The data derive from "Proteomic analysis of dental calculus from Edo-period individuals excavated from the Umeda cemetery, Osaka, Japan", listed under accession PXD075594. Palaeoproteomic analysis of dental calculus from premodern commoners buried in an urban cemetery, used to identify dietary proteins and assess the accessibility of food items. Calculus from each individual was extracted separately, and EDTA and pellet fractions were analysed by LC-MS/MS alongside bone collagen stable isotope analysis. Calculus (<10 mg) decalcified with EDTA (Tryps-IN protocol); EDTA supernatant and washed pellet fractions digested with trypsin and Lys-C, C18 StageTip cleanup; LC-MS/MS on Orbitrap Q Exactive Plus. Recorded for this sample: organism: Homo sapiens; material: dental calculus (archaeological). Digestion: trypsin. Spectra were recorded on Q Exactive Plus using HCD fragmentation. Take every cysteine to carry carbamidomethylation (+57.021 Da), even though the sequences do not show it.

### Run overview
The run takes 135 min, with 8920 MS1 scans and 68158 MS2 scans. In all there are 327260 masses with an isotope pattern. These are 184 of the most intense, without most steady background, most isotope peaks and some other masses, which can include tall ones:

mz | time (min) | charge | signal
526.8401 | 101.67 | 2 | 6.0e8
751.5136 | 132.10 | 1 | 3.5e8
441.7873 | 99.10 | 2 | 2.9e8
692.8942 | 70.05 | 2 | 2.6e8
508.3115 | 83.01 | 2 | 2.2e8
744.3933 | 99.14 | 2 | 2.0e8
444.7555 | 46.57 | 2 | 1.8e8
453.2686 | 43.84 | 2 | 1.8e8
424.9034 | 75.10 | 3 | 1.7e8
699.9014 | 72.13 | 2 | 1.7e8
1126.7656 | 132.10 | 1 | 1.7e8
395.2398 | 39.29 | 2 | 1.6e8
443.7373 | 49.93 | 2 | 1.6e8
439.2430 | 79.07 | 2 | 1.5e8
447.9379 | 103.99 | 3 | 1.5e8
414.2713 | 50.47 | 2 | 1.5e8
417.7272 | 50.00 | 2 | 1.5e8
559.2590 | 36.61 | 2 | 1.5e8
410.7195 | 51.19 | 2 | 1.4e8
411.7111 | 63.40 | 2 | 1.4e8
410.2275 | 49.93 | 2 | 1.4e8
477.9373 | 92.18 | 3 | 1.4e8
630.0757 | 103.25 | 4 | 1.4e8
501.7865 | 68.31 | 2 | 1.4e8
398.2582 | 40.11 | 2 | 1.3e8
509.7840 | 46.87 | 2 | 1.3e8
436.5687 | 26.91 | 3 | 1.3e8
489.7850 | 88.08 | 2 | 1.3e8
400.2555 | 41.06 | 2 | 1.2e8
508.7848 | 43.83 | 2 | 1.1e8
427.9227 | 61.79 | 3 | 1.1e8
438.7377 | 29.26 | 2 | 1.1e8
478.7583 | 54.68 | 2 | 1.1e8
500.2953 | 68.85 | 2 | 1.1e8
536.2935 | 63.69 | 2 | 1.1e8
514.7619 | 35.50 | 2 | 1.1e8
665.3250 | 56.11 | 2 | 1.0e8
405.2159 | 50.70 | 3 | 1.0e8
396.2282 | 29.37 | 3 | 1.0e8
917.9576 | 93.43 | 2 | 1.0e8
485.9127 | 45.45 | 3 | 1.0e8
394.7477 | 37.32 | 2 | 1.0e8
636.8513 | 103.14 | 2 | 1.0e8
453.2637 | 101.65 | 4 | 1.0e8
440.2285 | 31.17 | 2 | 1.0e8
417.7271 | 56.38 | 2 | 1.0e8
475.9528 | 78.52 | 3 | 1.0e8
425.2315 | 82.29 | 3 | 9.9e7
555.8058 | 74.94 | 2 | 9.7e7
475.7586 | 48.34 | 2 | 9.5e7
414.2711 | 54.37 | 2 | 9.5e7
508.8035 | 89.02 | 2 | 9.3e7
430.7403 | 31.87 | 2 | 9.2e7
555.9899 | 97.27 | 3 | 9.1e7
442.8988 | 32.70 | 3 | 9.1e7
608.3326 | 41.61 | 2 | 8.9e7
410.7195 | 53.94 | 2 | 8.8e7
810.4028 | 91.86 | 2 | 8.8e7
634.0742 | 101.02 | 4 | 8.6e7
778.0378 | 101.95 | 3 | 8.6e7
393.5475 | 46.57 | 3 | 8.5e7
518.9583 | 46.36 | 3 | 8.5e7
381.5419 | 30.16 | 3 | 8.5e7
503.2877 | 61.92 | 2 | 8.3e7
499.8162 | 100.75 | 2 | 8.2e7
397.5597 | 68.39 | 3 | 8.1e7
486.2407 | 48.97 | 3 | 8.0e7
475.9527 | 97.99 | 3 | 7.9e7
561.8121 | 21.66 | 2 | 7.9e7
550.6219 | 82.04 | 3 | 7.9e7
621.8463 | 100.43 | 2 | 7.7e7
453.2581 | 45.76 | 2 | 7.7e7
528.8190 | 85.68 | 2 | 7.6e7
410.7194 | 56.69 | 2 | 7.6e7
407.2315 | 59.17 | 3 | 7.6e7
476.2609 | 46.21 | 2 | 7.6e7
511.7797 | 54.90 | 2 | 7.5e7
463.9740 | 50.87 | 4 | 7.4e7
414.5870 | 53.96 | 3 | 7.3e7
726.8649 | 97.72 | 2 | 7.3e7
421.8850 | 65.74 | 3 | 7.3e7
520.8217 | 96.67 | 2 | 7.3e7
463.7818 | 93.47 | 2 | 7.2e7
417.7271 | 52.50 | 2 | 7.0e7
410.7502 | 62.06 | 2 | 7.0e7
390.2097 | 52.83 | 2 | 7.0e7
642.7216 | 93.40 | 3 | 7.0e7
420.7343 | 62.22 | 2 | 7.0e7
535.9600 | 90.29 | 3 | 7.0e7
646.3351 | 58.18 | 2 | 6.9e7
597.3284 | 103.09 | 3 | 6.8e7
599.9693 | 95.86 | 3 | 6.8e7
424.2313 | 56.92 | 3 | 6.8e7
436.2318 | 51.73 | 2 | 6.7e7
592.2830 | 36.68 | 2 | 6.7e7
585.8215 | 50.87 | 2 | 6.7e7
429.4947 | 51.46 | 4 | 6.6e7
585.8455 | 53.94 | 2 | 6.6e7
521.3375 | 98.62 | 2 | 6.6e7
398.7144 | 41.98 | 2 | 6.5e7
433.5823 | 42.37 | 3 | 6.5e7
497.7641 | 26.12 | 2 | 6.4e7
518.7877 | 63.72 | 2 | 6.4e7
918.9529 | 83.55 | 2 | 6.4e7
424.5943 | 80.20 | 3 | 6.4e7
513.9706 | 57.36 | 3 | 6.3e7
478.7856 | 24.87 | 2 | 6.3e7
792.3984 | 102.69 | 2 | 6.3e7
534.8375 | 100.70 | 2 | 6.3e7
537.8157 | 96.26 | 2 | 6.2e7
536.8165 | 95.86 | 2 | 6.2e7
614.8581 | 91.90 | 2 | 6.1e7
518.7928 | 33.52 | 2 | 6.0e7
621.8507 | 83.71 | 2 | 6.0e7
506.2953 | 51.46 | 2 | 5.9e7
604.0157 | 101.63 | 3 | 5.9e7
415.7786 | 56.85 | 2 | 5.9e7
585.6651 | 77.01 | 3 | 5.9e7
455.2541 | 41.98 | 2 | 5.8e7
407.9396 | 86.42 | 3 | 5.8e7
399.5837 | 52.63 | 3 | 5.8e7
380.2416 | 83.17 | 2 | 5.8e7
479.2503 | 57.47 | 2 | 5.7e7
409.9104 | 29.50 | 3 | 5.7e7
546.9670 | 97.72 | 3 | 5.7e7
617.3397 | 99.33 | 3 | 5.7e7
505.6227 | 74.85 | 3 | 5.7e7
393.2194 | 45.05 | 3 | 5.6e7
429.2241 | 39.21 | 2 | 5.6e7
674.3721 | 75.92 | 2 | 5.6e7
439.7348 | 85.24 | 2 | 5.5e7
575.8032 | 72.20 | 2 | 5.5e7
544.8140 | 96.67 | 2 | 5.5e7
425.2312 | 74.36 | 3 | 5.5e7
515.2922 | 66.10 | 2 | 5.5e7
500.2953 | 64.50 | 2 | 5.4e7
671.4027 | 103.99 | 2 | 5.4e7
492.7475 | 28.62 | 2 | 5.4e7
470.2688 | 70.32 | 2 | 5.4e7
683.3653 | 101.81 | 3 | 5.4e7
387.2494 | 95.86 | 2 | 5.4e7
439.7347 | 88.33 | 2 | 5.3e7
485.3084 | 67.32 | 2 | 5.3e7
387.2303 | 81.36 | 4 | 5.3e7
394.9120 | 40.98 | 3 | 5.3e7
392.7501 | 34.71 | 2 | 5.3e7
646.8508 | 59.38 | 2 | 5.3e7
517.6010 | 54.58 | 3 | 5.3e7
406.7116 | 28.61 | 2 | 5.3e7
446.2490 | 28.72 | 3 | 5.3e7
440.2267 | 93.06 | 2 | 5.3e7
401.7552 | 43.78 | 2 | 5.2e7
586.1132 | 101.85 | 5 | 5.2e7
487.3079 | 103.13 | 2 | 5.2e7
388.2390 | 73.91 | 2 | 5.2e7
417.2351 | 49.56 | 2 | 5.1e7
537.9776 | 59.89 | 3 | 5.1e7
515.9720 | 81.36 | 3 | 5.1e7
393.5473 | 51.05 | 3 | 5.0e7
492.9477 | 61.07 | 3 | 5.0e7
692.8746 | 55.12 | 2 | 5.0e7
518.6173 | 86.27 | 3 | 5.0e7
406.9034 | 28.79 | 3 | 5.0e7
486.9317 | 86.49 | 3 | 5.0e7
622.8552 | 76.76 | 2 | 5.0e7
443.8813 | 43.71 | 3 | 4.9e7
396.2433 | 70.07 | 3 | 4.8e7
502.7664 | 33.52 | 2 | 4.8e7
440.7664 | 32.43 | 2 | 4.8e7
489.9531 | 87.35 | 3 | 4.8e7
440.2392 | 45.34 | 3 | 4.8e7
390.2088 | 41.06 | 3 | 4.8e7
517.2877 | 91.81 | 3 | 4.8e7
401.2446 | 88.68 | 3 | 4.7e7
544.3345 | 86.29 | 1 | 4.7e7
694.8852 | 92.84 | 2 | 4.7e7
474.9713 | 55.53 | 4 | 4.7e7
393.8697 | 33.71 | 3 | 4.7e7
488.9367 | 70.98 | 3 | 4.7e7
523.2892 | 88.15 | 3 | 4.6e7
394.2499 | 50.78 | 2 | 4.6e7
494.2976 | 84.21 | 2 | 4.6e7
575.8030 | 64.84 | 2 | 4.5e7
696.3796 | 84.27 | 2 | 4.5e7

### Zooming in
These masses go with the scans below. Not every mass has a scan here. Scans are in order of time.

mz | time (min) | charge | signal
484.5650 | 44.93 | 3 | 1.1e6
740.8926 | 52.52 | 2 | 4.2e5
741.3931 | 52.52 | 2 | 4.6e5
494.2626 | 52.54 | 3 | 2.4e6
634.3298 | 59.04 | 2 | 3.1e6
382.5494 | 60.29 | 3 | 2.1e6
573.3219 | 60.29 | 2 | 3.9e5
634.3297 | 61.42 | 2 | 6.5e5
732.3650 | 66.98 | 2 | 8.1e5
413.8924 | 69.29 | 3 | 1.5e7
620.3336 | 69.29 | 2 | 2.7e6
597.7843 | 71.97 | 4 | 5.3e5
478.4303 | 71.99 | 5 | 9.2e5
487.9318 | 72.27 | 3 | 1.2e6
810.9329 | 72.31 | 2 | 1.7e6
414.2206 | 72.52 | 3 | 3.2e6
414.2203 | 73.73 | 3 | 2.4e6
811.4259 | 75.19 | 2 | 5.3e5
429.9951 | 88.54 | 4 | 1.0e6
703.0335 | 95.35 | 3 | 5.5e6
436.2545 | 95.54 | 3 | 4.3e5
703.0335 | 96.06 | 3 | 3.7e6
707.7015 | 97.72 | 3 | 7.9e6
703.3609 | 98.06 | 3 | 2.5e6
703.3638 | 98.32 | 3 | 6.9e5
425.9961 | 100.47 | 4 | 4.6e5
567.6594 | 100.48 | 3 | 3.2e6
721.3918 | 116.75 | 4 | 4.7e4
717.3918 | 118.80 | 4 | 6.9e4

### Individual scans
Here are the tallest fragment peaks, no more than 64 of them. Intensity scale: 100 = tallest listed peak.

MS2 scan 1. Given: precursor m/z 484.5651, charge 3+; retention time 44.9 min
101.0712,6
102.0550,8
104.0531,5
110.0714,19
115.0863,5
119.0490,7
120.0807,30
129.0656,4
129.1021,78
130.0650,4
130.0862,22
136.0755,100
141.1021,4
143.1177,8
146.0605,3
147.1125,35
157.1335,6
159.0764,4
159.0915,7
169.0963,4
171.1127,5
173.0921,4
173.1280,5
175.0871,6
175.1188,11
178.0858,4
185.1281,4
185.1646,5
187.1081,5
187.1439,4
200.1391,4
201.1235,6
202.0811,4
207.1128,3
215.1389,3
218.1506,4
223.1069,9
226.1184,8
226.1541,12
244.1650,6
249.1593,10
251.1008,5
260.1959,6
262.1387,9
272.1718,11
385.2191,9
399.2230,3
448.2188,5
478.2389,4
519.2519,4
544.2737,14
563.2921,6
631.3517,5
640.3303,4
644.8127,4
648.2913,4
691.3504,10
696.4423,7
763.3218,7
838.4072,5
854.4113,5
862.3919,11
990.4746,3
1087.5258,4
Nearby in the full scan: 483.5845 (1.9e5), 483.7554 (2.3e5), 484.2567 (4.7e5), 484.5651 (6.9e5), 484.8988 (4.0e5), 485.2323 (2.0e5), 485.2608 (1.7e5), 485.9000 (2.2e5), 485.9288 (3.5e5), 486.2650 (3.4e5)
Sequences that fit:
  YSNPKVDEAWN[+0.9840]K: 99%
Explained peaks:
102.0550 imm. E
129.1021 y1-H2O
130.0862 y1-NH3
136.0755 imm. Y
147.1125 y1
159.0915 imm. W
223.1069 a2
251.1008 b2
262.1387 y2
448.2188 y3
519.2519 y4
544.2737 y9^2
640.3303 internal PKVDEA
644.8127 y11^2
648.2913 y5
763.3218 y6
862.3919 y7
990.4746 y8
1087.5258 y9

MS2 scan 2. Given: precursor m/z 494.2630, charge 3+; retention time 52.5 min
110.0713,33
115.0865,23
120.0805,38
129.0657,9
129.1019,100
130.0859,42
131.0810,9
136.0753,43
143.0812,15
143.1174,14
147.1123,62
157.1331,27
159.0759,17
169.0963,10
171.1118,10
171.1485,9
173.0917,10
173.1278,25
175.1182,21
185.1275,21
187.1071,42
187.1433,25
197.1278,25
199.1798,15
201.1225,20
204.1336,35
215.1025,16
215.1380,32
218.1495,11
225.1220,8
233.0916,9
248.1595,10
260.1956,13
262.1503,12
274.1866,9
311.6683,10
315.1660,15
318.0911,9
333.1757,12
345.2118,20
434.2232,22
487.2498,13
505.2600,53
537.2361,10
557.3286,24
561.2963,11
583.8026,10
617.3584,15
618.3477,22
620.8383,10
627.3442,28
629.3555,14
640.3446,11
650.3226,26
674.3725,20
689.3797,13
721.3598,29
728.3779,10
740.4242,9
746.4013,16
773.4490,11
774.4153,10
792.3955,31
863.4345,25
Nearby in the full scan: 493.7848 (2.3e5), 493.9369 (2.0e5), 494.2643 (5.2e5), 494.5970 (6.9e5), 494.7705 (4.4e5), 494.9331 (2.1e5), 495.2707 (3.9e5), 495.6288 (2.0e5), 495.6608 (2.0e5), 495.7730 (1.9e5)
Sequences that fit:
  AAEAHGLAAAIATEGK: 99%
Explained peaks:
110.0713 imm. H
115.0865 a2
129.1019 y1-H2O
130.0859 y1-NH3
143.0812 b2
143.1174 internal GL-CO
147.1123 y1
157.1331 internal LA-CO
171.1118 internal GL
173.0917 internal AT
185.1275 internal LA
187.1071 y2-NH3
204.1336 y2
315.1660 y3-H2O
333.1757 y3
434.2232 y4
487.2498 y5-H2O
505.2600 y5
537.2361 b6
561.2963 y12-NH3^2
618.3477 y6
650.3226 b7
689.3797 y7
721.3598 b8
792.3955 b9
863.4345 b10

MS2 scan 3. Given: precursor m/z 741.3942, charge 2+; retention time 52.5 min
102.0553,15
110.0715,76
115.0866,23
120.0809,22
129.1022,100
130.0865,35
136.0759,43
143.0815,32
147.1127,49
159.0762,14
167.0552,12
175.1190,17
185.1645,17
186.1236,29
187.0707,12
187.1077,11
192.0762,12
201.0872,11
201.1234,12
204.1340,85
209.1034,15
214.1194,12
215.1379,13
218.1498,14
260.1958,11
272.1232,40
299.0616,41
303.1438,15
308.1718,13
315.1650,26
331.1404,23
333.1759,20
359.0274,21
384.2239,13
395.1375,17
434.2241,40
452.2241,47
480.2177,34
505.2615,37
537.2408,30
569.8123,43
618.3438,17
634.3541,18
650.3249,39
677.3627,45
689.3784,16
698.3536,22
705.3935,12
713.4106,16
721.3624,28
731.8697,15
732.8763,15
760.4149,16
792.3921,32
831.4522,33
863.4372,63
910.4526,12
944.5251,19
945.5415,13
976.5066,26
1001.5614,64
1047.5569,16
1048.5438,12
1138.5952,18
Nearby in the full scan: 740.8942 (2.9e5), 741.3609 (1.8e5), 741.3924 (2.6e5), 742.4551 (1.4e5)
Sequences that fit:
  AAEAHGLAAAIATEGK selected as M+1: 99%
Explained peaks:
102.0553 imm. E
110.0715 imm. H
115.0866 a2
129.1022 y1-H2O
130.0865 y1-NH3
143.0815 b2
147.1127 y1
159.0762 internal EG-CO
186.1236 y2-H2O
187.0707 internal EG
187.1077 y2-NH3
201.0872 internal AE
204.1340 y2
209.1034 internal AH
214.1194 internal AAA
272.1232 b3
308.1718 internal HGL
315.1650 y3-H2O
333.1759 y3
434.2241 y4
452.2241 a5
480.2177 b5
505.2615 y5
537.2408 b6
569.8123 y12^2
618.3438 y6
650.3249 b7
689.3784 y7
721.3624 b8
760.4149 y8
792.3921 b9
831.4522 y9
863.4372 b10
1001.5614 y11
1047.5569 b12

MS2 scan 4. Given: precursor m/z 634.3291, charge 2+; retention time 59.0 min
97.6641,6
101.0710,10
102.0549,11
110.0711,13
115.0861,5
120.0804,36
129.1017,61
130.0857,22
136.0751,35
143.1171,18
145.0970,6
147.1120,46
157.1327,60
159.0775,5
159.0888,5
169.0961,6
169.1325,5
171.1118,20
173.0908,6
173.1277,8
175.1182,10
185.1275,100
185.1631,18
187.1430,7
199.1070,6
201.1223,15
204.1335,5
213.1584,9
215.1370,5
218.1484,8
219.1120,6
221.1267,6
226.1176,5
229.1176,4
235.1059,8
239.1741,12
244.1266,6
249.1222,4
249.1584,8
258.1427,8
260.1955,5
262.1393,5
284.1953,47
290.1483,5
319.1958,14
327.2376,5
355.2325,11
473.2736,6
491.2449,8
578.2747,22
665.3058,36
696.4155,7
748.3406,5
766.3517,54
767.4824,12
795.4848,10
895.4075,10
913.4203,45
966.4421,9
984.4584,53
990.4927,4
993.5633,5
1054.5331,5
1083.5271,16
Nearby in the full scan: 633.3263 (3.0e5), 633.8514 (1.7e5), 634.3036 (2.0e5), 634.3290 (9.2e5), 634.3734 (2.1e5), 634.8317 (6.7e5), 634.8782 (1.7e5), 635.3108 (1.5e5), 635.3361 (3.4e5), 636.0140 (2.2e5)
Sequences that fit:
  ALVAFTSSGDTAK: 99%
Explained peaks:
120.0804 imm. F
129.1017 y1-H2O
130.0857 y1-NH3
143.1171 internal VA-CO
145.0970 internal TA-CO
147.1120 y1
157.1327 a2
171.1118 internal VA
173.0908 internal TA
185.1275 b2
185.1631 internal LV-CO
201.1223 y2-NH3
213.1584 internal LV
218.1484 y2
219.1120 internal AF
221.1267 internal FT-CO
249.1222 internal FT
284.1953 b3
319.1958 y3
327.2376 a4
355.2325 b4
491.2449 y5
578.2747 y6
665.3058 y7
748.3406 y8-H2O
766.3517 y8
895.4075 y9-H2O
913.4203 y9
966.4421 y10-H2O
984.4584 y10
1083.5271 y11

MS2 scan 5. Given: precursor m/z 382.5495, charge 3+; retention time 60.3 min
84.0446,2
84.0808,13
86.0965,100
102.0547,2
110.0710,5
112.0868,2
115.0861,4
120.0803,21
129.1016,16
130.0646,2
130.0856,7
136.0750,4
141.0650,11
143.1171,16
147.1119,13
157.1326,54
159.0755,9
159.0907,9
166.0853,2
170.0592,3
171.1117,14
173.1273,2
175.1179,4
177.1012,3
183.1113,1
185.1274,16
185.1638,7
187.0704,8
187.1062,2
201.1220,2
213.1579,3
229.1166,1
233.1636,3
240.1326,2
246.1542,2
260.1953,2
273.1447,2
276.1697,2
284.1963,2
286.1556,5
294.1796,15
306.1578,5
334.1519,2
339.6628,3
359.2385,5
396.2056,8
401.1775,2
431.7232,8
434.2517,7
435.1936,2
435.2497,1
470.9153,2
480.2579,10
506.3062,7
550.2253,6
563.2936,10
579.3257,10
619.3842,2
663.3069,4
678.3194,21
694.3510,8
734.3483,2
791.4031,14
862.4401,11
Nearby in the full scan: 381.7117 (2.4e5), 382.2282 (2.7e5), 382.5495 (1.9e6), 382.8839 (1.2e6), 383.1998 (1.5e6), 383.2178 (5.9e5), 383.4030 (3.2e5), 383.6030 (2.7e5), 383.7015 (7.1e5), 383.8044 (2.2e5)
Sequences that fit:
  ALVALDEMRK: 99%
Explained peaks:
84.0446 imm. E-H2O
84.0808 imm. K-NH3
86.0965 imm. L/I
102.0547 imm. E
112.0868 imm. R-NH3
129.1016 y1-H2O
130.0856 y1-NH3
143.1171 internal VA-CO
147.1119 y1
157.1326 a2
171.1117 internal VA
185.1274 b2
185.1638 internal LV-CO
201.1220 internal LD-CO
213.1579 internal LV
229.1166 internal LD
273.1447 y4-H2O^2
284.1963 b3
339.6628 y5^2
396.2056 y6^2
431.7232 y7^2
434.2517 y3
563.2936 y4
678.3194 y5
791.4031 y6
862.4401 y7

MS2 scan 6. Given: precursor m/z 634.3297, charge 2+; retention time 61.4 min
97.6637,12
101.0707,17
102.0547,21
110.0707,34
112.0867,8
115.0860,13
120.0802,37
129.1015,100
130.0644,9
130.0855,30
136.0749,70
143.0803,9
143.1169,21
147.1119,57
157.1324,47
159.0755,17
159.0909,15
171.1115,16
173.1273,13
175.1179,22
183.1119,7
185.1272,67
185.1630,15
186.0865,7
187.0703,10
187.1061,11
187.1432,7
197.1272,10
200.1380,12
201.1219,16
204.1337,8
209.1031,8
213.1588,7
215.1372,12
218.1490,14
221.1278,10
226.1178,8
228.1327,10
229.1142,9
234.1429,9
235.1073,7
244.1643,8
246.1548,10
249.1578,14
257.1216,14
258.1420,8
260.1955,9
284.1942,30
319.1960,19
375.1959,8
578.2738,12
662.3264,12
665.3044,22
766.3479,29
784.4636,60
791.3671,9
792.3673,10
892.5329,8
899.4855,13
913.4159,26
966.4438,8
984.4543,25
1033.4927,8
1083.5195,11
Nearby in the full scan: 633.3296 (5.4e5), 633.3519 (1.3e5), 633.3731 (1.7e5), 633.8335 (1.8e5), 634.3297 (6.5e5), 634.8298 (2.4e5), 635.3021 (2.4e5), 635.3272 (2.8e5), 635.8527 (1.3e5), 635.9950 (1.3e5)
The same precursor as scan 4, but 2 min later. The peaks in common include that scan's y2, y3, y6, y7, y8, y9, y10 and y11.
Sequences that fit:
  ALVAFTSSGDTAK: 99%
Explained peaks:
120.0802 imm. F
129.1015 y1-H2O
130.0855 y1-NH3
147.1119 y1
157.1324 a2
185.1272 b2
200.1380 y2-H2O
201.1219 y2-NH3
218.1490 y2
284.1942 b3
319.1960 y3
578.2738 y6
665.3044 y7
766.3479 y8
913.4159 y9
966.4438 y10-H2O
984.4543 y10
1083.5195 y11

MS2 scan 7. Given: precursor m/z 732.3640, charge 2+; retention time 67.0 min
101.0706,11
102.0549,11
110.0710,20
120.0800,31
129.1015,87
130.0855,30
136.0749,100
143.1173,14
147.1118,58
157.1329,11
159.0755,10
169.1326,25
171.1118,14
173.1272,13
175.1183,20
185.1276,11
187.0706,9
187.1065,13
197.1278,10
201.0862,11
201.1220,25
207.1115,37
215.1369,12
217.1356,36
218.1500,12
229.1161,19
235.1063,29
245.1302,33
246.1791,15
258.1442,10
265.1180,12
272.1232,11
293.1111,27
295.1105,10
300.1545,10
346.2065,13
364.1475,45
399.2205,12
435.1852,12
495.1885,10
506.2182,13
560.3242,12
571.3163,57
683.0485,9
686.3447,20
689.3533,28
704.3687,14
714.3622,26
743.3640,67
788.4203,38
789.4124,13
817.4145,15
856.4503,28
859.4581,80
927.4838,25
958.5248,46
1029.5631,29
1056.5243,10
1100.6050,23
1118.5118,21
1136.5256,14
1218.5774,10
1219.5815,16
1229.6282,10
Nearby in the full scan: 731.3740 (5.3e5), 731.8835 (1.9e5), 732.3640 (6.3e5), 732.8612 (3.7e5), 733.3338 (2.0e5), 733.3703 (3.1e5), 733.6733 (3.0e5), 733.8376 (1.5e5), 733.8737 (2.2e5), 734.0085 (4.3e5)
Sequences that fit:
  IMYEALGDGPAGAAK: 99%
Explained peaks:
102.0549 imm. E
129.1015 y1-H2O
130.0855 y1-NH3
136.0749 imm. Y
147.1118 y1
201.1220 y2-NH3
217.1356 a2
218.1500 y2
245.1302 b2
346.2065 y4
364.1475 internal YEA
495.1885 internal MYEA
571.3163 y7
686.3447 y8
743.3640 y9
856.4503 y10
927.4838 y11
1056.5243 y12
1118.5118 b11
1219.5815 y13

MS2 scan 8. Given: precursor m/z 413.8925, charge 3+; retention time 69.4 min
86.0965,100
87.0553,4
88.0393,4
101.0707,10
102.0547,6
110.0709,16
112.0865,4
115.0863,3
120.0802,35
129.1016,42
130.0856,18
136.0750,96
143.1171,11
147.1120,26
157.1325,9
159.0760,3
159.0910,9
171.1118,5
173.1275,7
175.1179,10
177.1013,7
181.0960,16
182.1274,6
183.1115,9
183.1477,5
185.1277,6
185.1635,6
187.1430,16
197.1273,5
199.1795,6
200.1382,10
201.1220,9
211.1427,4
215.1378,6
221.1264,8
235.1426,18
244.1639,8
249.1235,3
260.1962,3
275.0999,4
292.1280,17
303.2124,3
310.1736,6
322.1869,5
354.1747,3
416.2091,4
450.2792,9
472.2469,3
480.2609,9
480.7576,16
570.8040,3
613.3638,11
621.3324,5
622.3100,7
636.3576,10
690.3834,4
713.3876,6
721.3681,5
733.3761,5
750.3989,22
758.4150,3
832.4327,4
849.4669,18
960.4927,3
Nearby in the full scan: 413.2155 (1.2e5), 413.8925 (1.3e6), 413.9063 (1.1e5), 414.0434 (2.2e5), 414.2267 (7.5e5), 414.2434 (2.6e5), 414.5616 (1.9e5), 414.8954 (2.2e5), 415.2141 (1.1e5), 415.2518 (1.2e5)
Sequences that fit:
  VYQVNWFRK: 99%
Explained peaks:
87.0553 imm. N
101.0707 imm. Q
112.0865 imm. R-NH3
120.0802 imm. F
129.1016 y1-H2O
130.0856 y1-NH3
136.0750 imm. Y
147.1120 y1
159.0910 imm. W
235.1426 a2
292.1280 internal YQ
303.2124 y2
450.2792 y3
480.7576 y7-NH3^2
636.3576 y4
733.3761 y5-NH3
750.3989 y5
849.4669 y6
960.4927 y7-NH3

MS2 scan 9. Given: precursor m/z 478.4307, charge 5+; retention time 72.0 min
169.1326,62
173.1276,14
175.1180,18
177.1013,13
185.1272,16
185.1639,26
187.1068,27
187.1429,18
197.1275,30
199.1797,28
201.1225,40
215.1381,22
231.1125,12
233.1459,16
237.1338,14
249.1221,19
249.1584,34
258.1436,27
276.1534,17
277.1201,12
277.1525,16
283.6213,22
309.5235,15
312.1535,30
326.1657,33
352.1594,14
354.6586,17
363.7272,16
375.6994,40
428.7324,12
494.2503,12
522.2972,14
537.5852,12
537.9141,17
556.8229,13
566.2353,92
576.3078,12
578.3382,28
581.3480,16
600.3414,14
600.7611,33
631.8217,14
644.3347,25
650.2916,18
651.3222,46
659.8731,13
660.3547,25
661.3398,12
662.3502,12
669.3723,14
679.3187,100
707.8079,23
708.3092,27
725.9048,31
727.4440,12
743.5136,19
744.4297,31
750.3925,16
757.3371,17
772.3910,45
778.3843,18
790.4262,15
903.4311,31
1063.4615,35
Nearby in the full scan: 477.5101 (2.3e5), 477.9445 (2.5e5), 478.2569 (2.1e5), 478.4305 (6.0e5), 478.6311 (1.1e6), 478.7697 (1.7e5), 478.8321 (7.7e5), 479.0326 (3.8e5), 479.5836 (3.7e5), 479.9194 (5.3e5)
Sequences that fit:
  YMRDIVPVDVHCMGAPRDEK: 99%
Explained peaks:
258.1436 y2-H2O
276.1534 y2
283.6213 b4^2
312.1535 internal PVD
352.1594 internal DVH
537.5852 y14^3
566.2353 b4
600.7611 y10^2
644.3347 y5
650.2916 y11^2
651.3222 a5
679.3187 b5
707.8079 y12^2
708.3092 internal PVDVHC
750.3925 a6
757.3371 y13^2
772.3910 y7
778.3843 b6
903.4311 y8
1063.4615 y9

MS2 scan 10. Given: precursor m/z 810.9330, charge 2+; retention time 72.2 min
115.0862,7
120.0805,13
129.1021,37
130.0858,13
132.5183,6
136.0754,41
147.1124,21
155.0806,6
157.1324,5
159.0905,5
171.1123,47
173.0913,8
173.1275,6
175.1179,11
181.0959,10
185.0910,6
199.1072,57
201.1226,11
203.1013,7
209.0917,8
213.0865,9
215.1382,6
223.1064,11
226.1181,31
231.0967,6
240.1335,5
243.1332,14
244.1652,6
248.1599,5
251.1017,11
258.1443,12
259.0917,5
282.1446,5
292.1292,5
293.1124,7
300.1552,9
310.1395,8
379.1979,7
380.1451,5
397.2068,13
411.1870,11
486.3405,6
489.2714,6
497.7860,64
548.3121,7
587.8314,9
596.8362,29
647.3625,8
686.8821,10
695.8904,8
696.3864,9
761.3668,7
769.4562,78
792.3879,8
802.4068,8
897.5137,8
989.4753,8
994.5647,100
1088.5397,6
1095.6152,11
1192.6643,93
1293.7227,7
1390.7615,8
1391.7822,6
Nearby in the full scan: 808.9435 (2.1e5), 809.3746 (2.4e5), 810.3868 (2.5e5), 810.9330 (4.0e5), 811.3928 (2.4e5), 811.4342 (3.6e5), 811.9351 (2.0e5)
Sequences that fit:
  ETPTPTPQPGEVLVR: 99%
Explained peaks:
155.0806 internal PG
171.1123 internal TP-CO
175.1179 y1
181.0959 internal TP-H2O
199.1072 internal TP
203.1013 a2
213.0865 b2-H2O
226.1181 internal PQ
231.0967 b2
300.1552 a3
310.1395 b3-H2O
397.2068 internal TPTP
411.1870 b4-H2O
486.3405 y4
489.2714 y9-NH3^2
497.7860 y9^2
548.3121 y10^2
587.8314 y11-H2O^2
596.8362 y11^2
647.3625 y12^2
686.8821 y13-H2O^2
695.8904 y13^2
696.3864 y13^2 13C
769.4562 y7
897.5137 y8
994.5647 y9
1095.6152 y10
1192.6643 y11
1293.7227 y12
1390.7615 y13

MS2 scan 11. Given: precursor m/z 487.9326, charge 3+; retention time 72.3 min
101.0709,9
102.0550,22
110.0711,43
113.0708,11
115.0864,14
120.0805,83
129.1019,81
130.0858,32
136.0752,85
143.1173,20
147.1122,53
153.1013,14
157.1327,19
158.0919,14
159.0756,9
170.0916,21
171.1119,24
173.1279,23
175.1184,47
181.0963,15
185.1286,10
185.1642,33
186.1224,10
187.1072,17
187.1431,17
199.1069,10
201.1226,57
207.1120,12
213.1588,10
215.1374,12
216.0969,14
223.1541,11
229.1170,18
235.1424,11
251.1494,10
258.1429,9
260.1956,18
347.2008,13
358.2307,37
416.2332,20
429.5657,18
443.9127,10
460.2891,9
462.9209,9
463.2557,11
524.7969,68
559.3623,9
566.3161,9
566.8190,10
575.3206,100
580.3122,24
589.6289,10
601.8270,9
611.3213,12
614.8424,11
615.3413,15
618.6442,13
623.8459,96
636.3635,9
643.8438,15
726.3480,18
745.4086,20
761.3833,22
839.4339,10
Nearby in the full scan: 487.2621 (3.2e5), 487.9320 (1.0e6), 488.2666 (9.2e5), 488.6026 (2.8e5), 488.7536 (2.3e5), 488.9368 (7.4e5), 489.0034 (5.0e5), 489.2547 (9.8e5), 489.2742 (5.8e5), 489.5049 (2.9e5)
Sequences that fit:
  GGTPTAFDRVLATR: 98%
Explained peaks:
120.0805 imm. F
158.0919 y1-NH3
175.1184 y1
216.0969 b3
347.2008 y3
358.2307 y6^2
416.2332 y11^3
460.2891 y4
524.7969 y9^2
566.3161 y10-H2O^2
566.8190 y10-H2O^2 13C
575.3206 y10^2
614.8424 y11-H2O^2
615.3413 y11-H2O^2 13C
623.8459 y11^2

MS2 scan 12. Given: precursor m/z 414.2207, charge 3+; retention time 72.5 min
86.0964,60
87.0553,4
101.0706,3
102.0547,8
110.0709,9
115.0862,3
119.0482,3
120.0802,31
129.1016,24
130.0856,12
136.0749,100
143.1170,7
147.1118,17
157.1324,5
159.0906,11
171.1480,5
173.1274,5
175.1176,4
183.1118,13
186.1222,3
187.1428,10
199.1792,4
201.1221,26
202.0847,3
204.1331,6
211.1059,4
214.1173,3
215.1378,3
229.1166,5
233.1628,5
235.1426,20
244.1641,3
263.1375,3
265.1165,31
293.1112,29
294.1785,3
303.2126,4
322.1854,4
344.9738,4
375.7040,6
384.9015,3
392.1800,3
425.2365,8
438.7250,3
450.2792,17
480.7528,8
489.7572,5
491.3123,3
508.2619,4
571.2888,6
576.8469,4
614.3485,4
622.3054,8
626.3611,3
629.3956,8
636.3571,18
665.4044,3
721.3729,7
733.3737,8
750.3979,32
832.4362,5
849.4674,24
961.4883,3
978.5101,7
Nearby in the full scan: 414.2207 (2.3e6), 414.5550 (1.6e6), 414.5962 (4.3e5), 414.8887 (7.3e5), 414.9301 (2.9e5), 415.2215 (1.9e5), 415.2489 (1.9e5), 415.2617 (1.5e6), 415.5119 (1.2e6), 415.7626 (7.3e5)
Compared with scan 8, this peptide measures about 0.98 Da heavier. The peaks in common include that scan's y1, y2, y3, y4, y5 and y6.
Sequences that fit:
  VYQ[+0.9840]VNWFRK: 99%
Explained peaks:
87.0553 imm. N
120.0802 imm. F
129.1016 y1-H2O
130.0856 y1-NH3
136.0749 imm. Y
147.1118 y1
159.0906 imm. W
186.1222 internal VN-CO
201.1221 internal Q[+0.9840]V-CO
214.1173 internal VN
229.1166 internal Q[+0.9840]V
235.1426 a2
263.1375 b2
265.1165 internal YQ[+0.9840]-CO
293.1112 internal YQ[+0.9840]
303.2126 y2
375.7040 y5^2
392.1800 b3
425.2365 y6^2
450.2792 y3
489.7572 y7^2
571.2888 y8^2
636.3571 y4
733.3737 y5-NH3
750.3979 y5
832.4362 y6-NH3
849.4674 y6
961.4883 y7-NH3
978.5101 y7

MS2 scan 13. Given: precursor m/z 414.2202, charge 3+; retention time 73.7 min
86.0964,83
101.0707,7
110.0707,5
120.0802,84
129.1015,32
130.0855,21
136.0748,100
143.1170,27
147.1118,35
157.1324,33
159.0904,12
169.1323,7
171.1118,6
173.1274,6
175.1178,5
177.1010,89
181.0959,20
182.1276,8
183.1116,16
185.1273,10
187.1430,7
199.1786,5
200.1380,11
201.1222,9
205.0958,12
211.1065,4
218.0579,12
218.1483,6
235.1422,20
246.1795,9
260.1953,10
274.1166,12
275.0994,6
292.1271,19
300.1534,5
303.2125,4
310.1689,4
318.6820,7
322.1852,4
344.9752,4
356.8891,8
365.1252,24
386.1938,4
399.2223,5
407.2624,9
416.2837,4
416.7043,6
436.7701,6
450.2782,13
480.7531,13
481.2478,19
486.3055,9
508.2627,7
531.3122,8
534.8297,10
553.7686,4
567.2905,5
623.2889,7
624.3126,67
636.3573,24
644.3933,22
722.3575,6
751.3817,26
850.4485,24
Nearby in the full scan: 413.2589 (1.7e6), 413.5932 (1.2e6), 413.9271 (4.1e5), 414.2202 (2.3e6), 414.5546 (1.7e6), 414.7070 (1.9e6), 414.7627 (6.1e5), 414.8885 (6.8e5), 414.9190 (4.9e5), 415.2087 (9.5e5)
The same precursor as scan 12. A modification may sit on another residue here, which would move the fragments between the two sites. Shared peaks include that scan's y1, y2, y3 and y4.
Sequences that fit:
  VYQVN[+0.9840]WFRK: 99%
Explained peaks:
101.0707 imm. Q
120.0802 imm. F
129.1015 y1-H2O
130.0855 y1-NH3
136.0748 imm. Y
147.1118 y1
159.0904 imm. W
235.1422 a2
303.2125 y2
310.1689 y4-NH3^2
318.6820 y4^2
450.2782 y3
481.2478 y7-NH3^2
636.3573 y4
751.3817 y5
850.4485 y6

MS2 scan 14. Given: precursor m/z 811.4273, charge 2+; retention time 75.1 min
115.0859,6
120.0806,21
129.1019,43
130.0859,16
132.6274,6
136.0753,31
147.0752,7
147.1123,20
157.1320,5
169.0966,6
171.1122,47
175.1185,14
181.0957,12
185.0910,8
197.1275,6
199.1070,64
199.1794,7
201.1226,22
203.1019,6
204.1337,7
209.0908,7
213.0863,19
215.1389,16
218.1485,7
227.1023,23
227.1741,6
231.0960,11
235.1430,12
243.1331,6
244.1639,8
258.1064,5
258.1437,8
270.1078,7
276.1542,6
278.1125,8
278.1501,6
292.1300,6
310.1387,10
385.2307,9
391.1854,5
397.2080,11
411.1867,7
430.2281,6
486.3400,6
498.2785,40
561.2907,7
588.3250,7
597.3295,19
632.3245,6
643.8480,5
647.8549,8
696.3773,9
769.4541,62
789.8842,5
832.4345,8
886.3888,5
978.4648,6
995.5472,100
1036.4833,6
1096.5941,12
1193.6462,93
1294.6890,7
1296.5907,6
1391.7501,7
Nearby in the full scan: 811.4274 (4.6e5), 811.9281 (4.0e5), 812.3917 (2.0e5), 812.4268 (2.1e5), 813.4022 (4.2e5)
Compared with scan 10, this peptide measures about 0.99 Da heavier. Shared peaks include that scan's b2, y1, y4 and y7. Shifted by that mass, divided by the ion's charge: that scan's y9 to 995.5472, y9^2 to 498.2785, y10 to 1096.5941, y11 to 1193.6462, y11^2 to 597.3295.
Sequences that fit:
  ETPTPTPQ[+0.9840]PGEVLVR: 98%
Explained peaks:
171.1122 internal TP-CO
175.1185 y1
181.0957 internal TP-H2O
199.1070 internal TP
203.1019 a2
213.0863 b2-H2O
227.1023 internal PQ[+0.9840]
231.0960 b2
310.1387 b3-H2O
385.2307 y7^2
397.2080 internal TPTP
411.1867 b4-H2O
486.3400 y4
498.2785 y9^2
588.3250 y11-H2O^2
597.3295 y11^2
647.8549 y12^2
696.3773 y13^2
769.4541 y7
995.5472 y9
1096.5941 y10
1193.6462 y11
1294.6890 y12
1391.7501 y13

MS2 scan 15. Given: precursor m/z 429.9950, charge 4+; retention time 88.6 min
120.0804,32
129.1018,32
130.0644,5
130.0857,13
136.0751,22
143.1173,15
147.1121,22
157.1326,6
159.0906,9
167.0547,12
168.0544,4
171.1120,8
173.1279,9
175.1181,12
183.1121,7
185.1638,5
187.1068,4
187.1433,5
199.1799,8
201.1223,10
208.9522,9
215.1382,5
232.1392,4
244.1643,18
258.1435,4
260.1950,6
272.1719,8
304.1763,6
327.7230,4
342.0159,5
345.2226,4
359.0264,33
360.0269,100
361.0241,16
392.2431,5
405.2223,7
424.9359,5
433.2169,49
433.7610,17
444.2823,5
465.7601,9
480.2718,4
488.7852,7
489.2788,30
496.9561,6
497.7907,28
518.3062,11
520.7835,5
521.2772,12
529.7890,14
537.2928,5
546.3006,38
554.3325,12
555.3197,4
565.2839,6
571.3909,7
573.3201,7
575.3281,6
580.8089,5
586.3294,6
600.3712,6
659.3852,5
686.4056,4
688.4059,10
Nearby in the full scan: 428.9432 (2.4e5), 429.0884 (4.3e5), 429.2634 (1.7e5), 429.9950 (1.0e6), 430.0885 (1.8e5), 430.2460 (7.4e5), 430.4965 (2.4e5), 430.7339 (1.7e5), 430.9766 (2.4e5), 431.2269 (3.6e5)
Sequences that fit:
  RFEILQM[+15.9949]ELLRPR: 99%
Explained peaks:
120.0804 imm. F
175.1181 y1
272.1719 y2
304.1763 b2
327.7230 y5^2
392.2431 y6^2
405.2223 a3
433.2169 b3
433.7610 y7-CH4SO^2
465.7601 y7^2
497.7907 y8-CH4SO^2
518.3062 a4
520.7835 y8-H2O^2
521.2772 y8-NH3^2
529.7890 y8^2
546.3006 b4
554.3325 y9-CH4SO^2
586.3294 y9^2
659.3852 b5

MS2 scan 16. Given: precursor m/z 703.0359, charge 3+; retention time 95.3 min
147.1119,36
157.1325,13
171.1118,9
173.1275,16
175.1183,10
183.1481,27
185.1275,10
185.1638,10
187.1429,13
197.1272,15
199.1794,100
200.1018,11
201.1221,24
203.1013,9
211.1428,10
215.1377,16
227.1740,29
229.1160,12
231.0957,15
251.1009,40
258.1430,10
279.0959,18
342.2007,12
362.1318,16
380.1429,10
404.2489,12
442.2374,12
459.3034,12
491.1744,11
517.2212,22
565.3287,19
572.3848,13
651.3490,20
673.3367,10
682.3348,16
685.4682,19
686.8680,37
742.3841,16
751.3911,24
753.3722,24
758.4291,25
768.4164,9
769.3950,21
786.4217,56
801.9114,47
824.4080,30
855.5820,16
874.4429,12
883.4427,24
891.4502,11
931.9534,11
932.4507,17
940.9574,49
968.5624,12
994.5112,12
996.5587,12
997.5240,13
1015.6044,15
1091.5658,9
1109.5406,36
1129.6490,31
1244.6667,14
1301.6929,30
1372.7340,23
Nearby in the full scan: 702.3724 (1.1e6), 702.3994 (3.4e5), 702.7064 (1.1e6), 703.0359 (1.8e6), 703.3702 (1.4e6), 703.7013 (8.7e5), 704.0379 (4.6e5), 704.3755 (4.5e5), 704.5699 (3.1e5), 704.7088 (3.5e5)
Sequences that fit:
  LLDYTEAGDNCGLLLRGVK: 99%
Explained peaks:
147.1119 y1
171.1118 internal GL
199.1794 a2
201.1221 internal LD-CO
203.1013 internal TE-CO
227.1740 b2
229.1160 internal LD
231.0957 internal TE
251.1009 internal DY-CO
279.0959 internal DY
342.2007 b3
362.1318 internal DYT-H2O
380.1429 internal DYT
459.3034 y4
565.3287 y10^2
572.3848 y5
651.3490 y12^2
685.4682 y6
686.8680 y13^2
742.3841 y14-H2O^2
751.3911 y14^2
801.9114 y15^2
855.5820 y8
874.4429 y16-H2O^2
883.4427 y16^2
931.9534 y17-H2O^2
932.4507 y17-NH3^2
940.9574 y17^2
1015.6044 y9
1129.6490 y10
1244.6667 y11
1301.6929 y12
1372.7340 y13

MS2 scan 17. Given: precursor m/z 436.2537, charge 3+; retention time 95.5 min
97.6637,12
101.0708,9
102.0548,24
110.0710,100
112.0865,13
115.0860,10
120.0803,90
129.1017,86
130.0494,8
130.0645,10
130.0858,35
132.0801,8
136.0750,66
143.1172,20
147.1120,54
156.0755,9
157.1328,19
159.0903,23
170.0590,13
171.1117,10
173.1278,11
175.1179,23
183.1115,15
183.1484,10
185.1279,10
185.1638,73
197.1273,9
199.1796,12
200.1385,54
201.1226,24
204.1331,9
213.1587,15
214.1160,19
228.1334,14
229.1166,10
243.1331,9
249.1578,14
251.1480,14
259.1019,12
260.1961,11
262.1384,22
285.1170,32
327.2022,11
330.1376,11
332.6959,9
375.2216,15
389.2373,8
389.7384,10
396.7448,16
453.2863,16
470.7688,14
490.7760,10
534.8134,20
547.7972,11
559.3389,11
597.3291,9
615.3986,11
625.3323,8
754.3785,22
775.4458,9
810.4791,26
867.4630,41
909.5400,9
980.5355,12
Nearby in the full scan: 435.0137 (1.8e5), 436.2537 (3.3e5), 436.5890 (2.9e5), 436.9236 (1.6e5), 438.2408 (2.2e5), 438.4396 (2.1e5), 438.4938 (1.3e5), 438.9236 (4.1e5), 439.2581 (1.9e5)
Sequences that fit:
  IVNLIERLAHE: 99%
Explained peaks:
102.0548 imm. E
110.0710 imm. H
112.0865 imm. R-NH3
130.0494 y1-H2O
185.1638 a2
213.1587 b2
285.1170 y2
327.2022 b3
490.7760 y8^2
547.7972 y9^2
597.3291 y10^2
625.3323 y5
754.3785 y6
867.4630 y7
980.5355 y8

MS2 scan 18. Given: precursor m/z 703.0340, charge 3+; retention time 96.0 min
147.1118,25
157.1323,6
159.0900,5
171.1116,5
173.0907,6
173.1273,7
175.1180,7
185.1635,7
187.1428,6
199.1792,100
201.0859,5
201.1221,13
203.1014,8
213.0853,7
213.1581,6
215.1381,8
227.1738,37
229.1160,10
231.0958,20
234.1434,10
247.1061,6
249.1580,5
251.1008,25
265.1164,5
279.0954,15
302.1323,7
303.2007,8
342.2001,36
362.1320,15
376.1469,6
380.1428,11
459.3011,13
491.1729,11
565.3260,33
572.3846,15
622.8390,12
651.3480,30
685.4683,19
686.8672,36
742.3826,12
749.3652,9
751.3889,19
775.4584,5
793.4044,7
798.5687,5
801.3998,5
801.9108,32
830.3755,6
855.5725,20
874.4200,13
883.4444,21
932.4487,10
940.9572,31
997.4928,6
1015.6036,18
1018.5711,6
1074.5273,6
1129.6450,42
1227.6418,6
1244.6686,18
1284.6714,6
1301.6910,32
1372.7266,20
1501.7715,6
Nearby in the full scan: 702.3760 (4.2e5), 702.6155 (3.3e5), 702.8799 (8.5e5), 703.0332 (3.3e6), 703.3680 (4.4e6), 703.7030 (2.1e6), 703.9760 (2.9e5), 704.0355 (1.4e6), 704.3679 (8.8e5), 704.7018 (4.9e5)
The same precursor as scan 16. The peaks in common include scan 16's y12, y12^2, y13, y13^2, y14^2, y15^2, y16^2 and y17^2.
Sequences that fit:
  LLDYTEAGDNCGLLLRGVK: 99%
Explained peaks:
147.1118 y1
171.1116 internal GL
173.0907 internal EA-CO
199.1792 a2
201.0859 internal EA
201.1221 internal LD-CO
203.1014 internal TE-CO
213.0853 internal TE-H2O
227.1738 b2
229.1160 internal LD
231.0958 internal TE
247.1061 internal YT-H2O
251.1008 internal DY-CO
265.1164 internal YT
279.0954 internal DY
302.1323 internal TEA
303.2007 y3
342.2001 b3
362.1320 internal DYT-H2O
380.1428 internal DYT
459.3011 y4
565.3260 y10^2
572.3846 y5
622.8390 y11^2
651.3480 y12^2
685.4683 y6
686.8672 y13^2
742.3826 y14-H2O^2
751.3889 y14^2
793.4044 y15-NH3^2
801.9108 y15^2
855.5725 y8
883.4444 y16^2
932.4487 y17-NH3^2
940.9572 y17^2
997.4928 y18^2
1015.6036 y9
1129.6450 y10
1227.6418 y11-NH3
1244.6686 y11
1284.6714 y12-NH3
1301.6910 y12
1372.7266 y13
1501.7715 y14

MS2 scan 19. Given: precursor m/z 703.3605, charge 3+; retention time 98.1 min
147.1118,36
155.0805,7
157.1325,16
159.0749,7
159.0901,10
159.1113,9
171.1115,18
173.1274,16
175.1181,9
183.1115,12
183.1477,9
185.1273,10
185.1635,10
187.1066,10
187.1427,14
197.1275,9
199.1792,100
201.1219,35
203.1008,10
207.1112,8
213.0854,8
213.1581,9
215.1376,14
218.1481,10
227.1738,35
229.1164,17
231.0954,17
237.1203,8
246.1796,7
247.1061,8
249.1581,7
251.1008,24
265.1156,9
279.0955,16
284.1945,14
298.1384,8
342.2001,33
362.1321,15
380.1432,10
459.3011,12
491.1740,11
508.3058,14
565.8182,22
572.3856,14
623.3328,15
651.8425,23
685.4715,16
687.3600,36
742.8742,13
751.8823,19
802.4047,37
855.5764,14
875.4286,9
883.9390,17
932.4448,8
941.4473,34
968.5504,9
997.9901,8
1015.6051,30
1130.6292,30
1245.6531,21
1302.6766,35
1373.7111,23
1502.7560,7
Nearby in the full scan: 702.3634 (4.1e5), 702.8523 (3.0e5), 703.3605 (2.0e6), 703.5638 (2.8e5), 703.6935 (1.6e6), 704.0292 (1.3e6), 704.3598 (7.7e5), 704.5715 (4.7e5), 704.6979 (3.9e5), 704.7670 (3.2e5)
Relative to scan 16, this peptide measures about 0.97 Da heavier. Shared peaks include that scan's b2, b3, y1, y4, y5, y6, y8 and y9. Shifted by that mass, divided by the ion's charge: that scan's y10 to 1130.6292, y10^2 to 565.8182, y11 to 1245.6531, y12 to 1302.6766, y12^2 to 651.8425.
Sequences that fit:
  LLDYTEAGDN[+0.9840]CGLLLRGVK: 99%
Explained peaks:
147.1118 y1
171.1115 internal GL
199.1792 a2
201.1219 internal LD-CO
203.1008 internal TE-CO
213.0854 internal TE-H2O
227.1738 b2
229.1164 internal LD
231.0954 internal TE
237.1203 internal YT-CO
246.1796 y2
247.1061 internal YT-H2O
251.1008 internal DY-CO
265.1156 internal YT
279.0955 internal DY
284.1945 internal GLL
342.2001 b3
362.1321 internal DYT-H2O
380.1432 internal DYT
459.3011 y4
508.3058 y9^2
565.8182 y10^2
572.3856 y5
623.3328 y11^2
651.8425 y12^2
685.4715 y6
687.3600 y13^2
742.8742 y14-H2O^2
751.8823 y14^2
802.4047 y15^2
855.5764 y8
875.4286 y16-NH3^2
883.9390 y16^2
932.4448 y17-H2O^2
941.4473 y17^2
997.9901 y18^2
1015.6051 y9
1130.6292 y10
1245.6531 y11
1302.6766 y12
1373.7111 y13
1502.7560 y14

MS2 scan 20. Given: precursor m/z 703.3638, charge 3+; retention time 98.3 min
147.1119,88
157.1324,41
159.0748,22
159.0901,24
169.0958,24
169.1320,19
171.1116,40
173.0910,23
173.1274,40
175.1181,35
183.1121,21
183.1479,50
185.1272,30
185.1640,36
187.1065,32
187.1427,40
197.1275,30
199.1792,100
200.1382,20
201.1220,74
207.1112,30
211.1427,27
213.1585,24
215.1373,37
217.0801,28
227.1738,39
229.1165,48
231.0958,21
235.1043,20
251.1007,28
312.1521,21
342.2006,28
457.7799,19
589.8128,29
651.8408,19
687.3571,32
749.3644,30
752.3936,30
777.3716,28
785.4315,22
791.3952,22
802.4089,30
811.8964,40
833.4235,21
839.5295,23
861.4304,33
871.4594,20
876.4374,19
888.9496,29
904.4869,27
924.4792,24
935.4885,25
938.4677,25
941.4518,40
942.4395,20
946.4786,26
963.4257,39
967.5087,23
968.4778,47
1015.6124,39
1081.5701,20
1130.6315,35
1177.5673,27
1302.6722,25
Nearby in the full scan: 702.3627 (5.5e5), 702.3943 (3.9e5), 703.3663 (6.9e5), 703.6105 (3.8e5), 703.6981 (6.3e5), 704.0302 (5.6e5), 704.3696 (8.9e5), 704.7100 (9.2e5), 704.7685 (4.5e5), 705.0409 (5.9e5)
The same precursor as scan 19 and at about the same time. Shared peaks include scan 19's y1, y9, y10, y12, y12^2, y13^2, y15^2 and y17^2.
Sequences that fit:
  LLDYTEAGDN[+0.9840]CGLLLRGVK: 90%
Explained peaks:
147.1119 y1
199.1792 a2
227.1738 b2
342.2006 b3
651.8408 y12^2
687.3571 y13^2
802.4089 y15^2
941.4518 y17^2
1015.6124 y9
1130.6315 y10
1302.6722 y12

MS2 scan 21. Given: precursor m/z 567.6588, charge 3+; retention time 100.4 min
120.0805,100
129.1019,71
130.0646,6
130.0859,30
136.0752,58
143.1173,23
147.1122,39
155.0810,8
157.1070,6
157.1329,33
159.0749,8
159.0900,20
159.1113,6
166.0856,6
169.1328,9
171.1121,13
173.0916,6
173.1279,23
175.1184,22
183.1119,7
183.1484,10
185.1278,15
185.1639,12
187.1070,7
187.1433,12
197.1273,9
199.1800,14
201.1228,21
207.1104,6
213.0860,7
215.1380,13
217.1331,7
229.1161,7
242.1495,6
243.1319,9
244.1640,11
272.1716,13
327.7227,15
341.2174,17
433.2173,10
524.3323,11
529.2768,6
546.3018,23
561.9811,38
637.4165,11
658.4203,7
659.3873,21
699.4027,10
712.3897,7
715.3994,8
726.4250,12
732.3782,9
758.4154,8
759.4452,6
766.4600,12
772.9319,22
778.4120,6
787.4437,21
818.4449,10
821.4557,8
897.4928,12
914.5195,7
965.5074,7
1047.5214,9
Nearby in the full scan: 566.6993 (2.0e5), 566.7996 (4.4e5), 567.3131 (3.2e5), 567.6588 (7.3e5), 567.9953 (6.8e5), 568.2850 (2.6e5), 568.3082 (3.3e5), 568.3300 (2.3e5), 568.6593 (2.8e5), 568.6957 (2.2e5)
Relative to scan 15, the neutral mass is about 16.00 Da lighter. Recurring here: scan 15's b3, b4, b5, y1, y2 and y5^2.
Sequences that fit:
  RFEILQMELLRPR: 99%
Explained peaks:
120.0805 imm. F
157.1070 y1-H2O
175.1184 y1
272.1716 y2
327.7227 y5^2
433.2173 b3
524.3323 y4-NH3
529.2768 b4-NH3
546.3018 b4
561.9811 p-NH3^3
637.4165 y5-NH3
659.3873 b5
699.4027 y11^2
715.3994 b11^2
759.4452 a6
766.4600 y6-NH3
772.9319 y12^2
787.4437 b6
897.4928 y7-NH3
914.5195 y7
1047.5214 b8

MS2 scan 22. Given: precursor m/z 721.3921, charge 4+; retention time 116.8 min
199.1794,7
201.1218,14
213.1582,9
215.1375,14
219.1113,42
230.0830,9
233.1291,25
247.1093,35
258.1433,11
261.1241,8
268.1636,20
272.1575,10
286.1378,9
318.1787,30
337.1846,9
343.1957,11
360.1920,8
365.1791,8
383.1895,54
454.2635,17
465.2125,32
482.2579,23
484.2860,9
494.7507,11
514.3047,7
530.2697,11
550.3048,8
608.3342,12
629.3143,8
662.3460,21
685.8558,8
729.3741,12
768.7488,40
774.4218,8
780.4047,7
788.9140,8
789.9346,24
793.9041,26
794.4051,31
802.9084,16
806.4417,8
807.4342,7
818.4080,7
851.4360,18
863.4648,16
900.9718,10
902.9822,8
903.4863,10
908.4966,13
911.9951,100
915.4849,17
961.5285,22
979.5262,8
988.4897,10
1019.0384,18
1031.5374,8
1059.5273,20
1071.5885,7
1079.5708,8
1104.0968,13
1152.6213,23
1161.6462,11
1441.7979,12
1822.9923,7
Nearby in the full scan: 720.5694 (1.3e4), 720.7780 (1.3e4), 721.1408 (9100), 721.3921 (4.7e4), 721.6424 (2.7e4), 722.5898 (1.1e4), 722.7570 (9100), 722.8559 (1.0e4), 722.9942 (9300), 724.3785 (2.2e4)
Sequences that fit:
  AFVM[+15.9949]IPGIDVPFHSAVLRPGVPAFAEK selected as M+1: 98%
Explained peaks:
213.1582 internal VL
219.1113 b2
233.1291 internal M[+15.9949]I-CO
247.1093 internal VM[+15.9949]
258.1433 y2-H2O
261.1241 internal M[+15.9949]I
268.1636 internal IPG
286.1378 internal GID
318.1787 b3
360.1920 internal VM[+15.9949]I
383.1895 internal PGID
465.2125 b4
482.2579 internal PGIDV
608.3342 y17^3
662.3460 y6
768.7488 y22^3
789.9346 y15^2
806.4417 y23^3
863.4648 y16^2
902.9822 y17-H2O^2
903.4863 y17-NH3^2
911.9951 y17^2
915.4849 y9
961.5285 y18^2
1019.0384 y19^2
1071.5885 y10
1104.0968 y21^2
1152.6213 y22^2
1441.7979 y14
1822.9923 y17

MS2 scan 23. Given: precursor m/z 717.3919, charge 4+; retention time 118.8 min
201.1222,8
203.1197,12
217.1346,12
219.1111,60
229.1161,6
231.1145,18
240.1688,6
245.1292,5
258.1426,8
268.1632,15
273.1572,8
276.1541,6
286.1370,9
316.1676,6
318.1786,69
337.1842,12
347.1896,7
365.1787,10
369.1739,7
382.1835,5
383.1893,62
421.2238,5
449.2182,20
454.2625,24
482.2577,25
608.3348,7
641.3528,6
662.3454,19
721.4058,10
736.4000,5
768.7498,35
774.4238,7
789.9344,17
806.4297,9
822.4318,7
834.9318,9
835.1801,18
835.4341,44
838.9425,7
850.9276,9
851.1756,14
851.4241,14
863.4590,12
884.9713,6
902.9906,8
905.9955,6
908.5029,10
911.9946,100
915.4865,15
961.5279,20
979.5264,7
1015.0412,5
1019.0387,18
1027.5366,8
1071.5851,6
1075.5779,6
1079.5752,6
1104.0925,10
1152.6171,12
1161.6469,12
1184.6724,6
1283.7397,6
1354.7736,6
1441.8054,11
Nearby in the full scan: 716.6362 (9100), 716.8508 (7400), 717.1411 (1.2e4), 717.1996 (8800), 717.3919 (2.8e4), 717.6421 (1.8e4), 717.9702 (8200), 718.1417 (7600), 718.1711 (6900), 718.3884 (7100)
Sequences that fit:
  AFVMIPGIDVPFHSAVLRPGVPAFAEK selected as M+1: 99%
Explained peaks:
201.1222 internal ID-CO
203.1197 internal VM-CO
217.1346 internal MI-CO
219.1111 b2
229.1161 internal ID
231.1145 internal VM
245.1292 internal MI
258.1426 y2-H2O
268.1632 internal IPG
276.1541 y2
286.1370 internal GID
318.1786 b3
347.1896 y3
382.1835 internal PFH
383.1893 internal PGID
421.2238 a4
449.2182 b4
482.2577 internal PGIDV
608.3348 y17^3
641.3528 y18^3
662.3454 y6
721.4058 y14^2
736.4000 y21^3
768.7498 y22^3
789.9344 y15^2
902.9906 y17-H2O^2
911.9946 y17^2
915.4865 y9
961.5279 y18^2
1019.0387 y19^2
1071.5851 y10
1075.5779 y20^2
1104.0925 y21^2
1152.6171 y22^2
1184.6724 y11
1283.7397 y12
1354.7736 y13
1441.8054 y14

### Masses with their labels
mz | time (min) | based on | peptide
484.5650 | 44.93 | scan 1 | YSNPKVDEAWN[+0.9840]K
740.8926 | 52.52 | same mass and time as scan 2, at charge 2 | AAEAHGLAAAIATEGK
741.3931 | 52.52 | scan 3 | AAEAHGLAAAIATEGK selected as M+1
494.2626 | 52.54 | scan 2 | AAEAHGLAAAIATEGK
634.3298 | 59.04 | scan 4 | ALVAFTSSGDTAK
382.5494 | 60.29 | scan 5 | ALVALDEMRK
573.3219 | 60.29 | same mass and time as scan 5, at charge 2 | ALVALDEMRK
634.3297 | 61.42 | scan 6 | ALVAFTSSGDTAK
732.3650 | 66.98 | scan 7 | IMYEALGDGPAGAAK
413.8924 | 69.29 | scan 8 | VYQVNWFRK
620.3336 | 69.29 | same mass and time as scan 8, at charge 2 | VYQVNWFRK
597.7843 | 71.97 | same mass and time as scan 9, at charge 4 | YMRDIVPVDVHCMGAPRDEK
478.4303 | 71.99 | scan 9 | YMRDIVPVDVHCMGAPRDEK
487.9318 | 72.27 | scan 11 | GGTPTAFDRVLATR
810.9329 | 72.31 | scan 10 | ETPTPTPQPGEVLVR
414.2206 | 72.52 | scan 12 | VYQ[+0.9840]VNWFRK
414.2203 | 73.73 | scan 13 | VYQVN[+0.9840]WFRK
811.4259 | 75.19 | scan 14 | ETPTPTPQ[+0.9840]PGEVLVR
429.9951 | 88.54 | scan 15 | RFEILQM[+15.9949]ELLRPR
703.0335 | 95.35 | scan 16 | LLDYTEAGDNCGLLLRGVK
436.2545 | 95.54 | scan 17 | IVNLIERLAHE
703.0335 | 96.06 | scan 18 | LLDYTEAGDNCGLLLRGVK
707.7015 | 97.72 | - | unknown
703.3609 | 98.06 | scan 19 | LLDYTEAGDN[+0.9840]CGLLLRGVK
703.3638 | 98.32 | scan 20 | LLDYTEAGDN[+0.9840]CGLLLRGVK
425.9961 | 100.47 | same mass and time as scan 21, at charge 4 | RFEILQMELLRPR
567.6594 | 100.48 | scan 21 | RFEILQMELLRPR
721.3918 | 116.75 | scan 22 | AFVM[+15.9949]IPGIDVPFHSAVLRPGVPAFAEK selected as M+1
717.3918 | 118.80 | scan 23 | AFVMIPGIDVPFHSAVLRPGVPAFAEK selected as M+1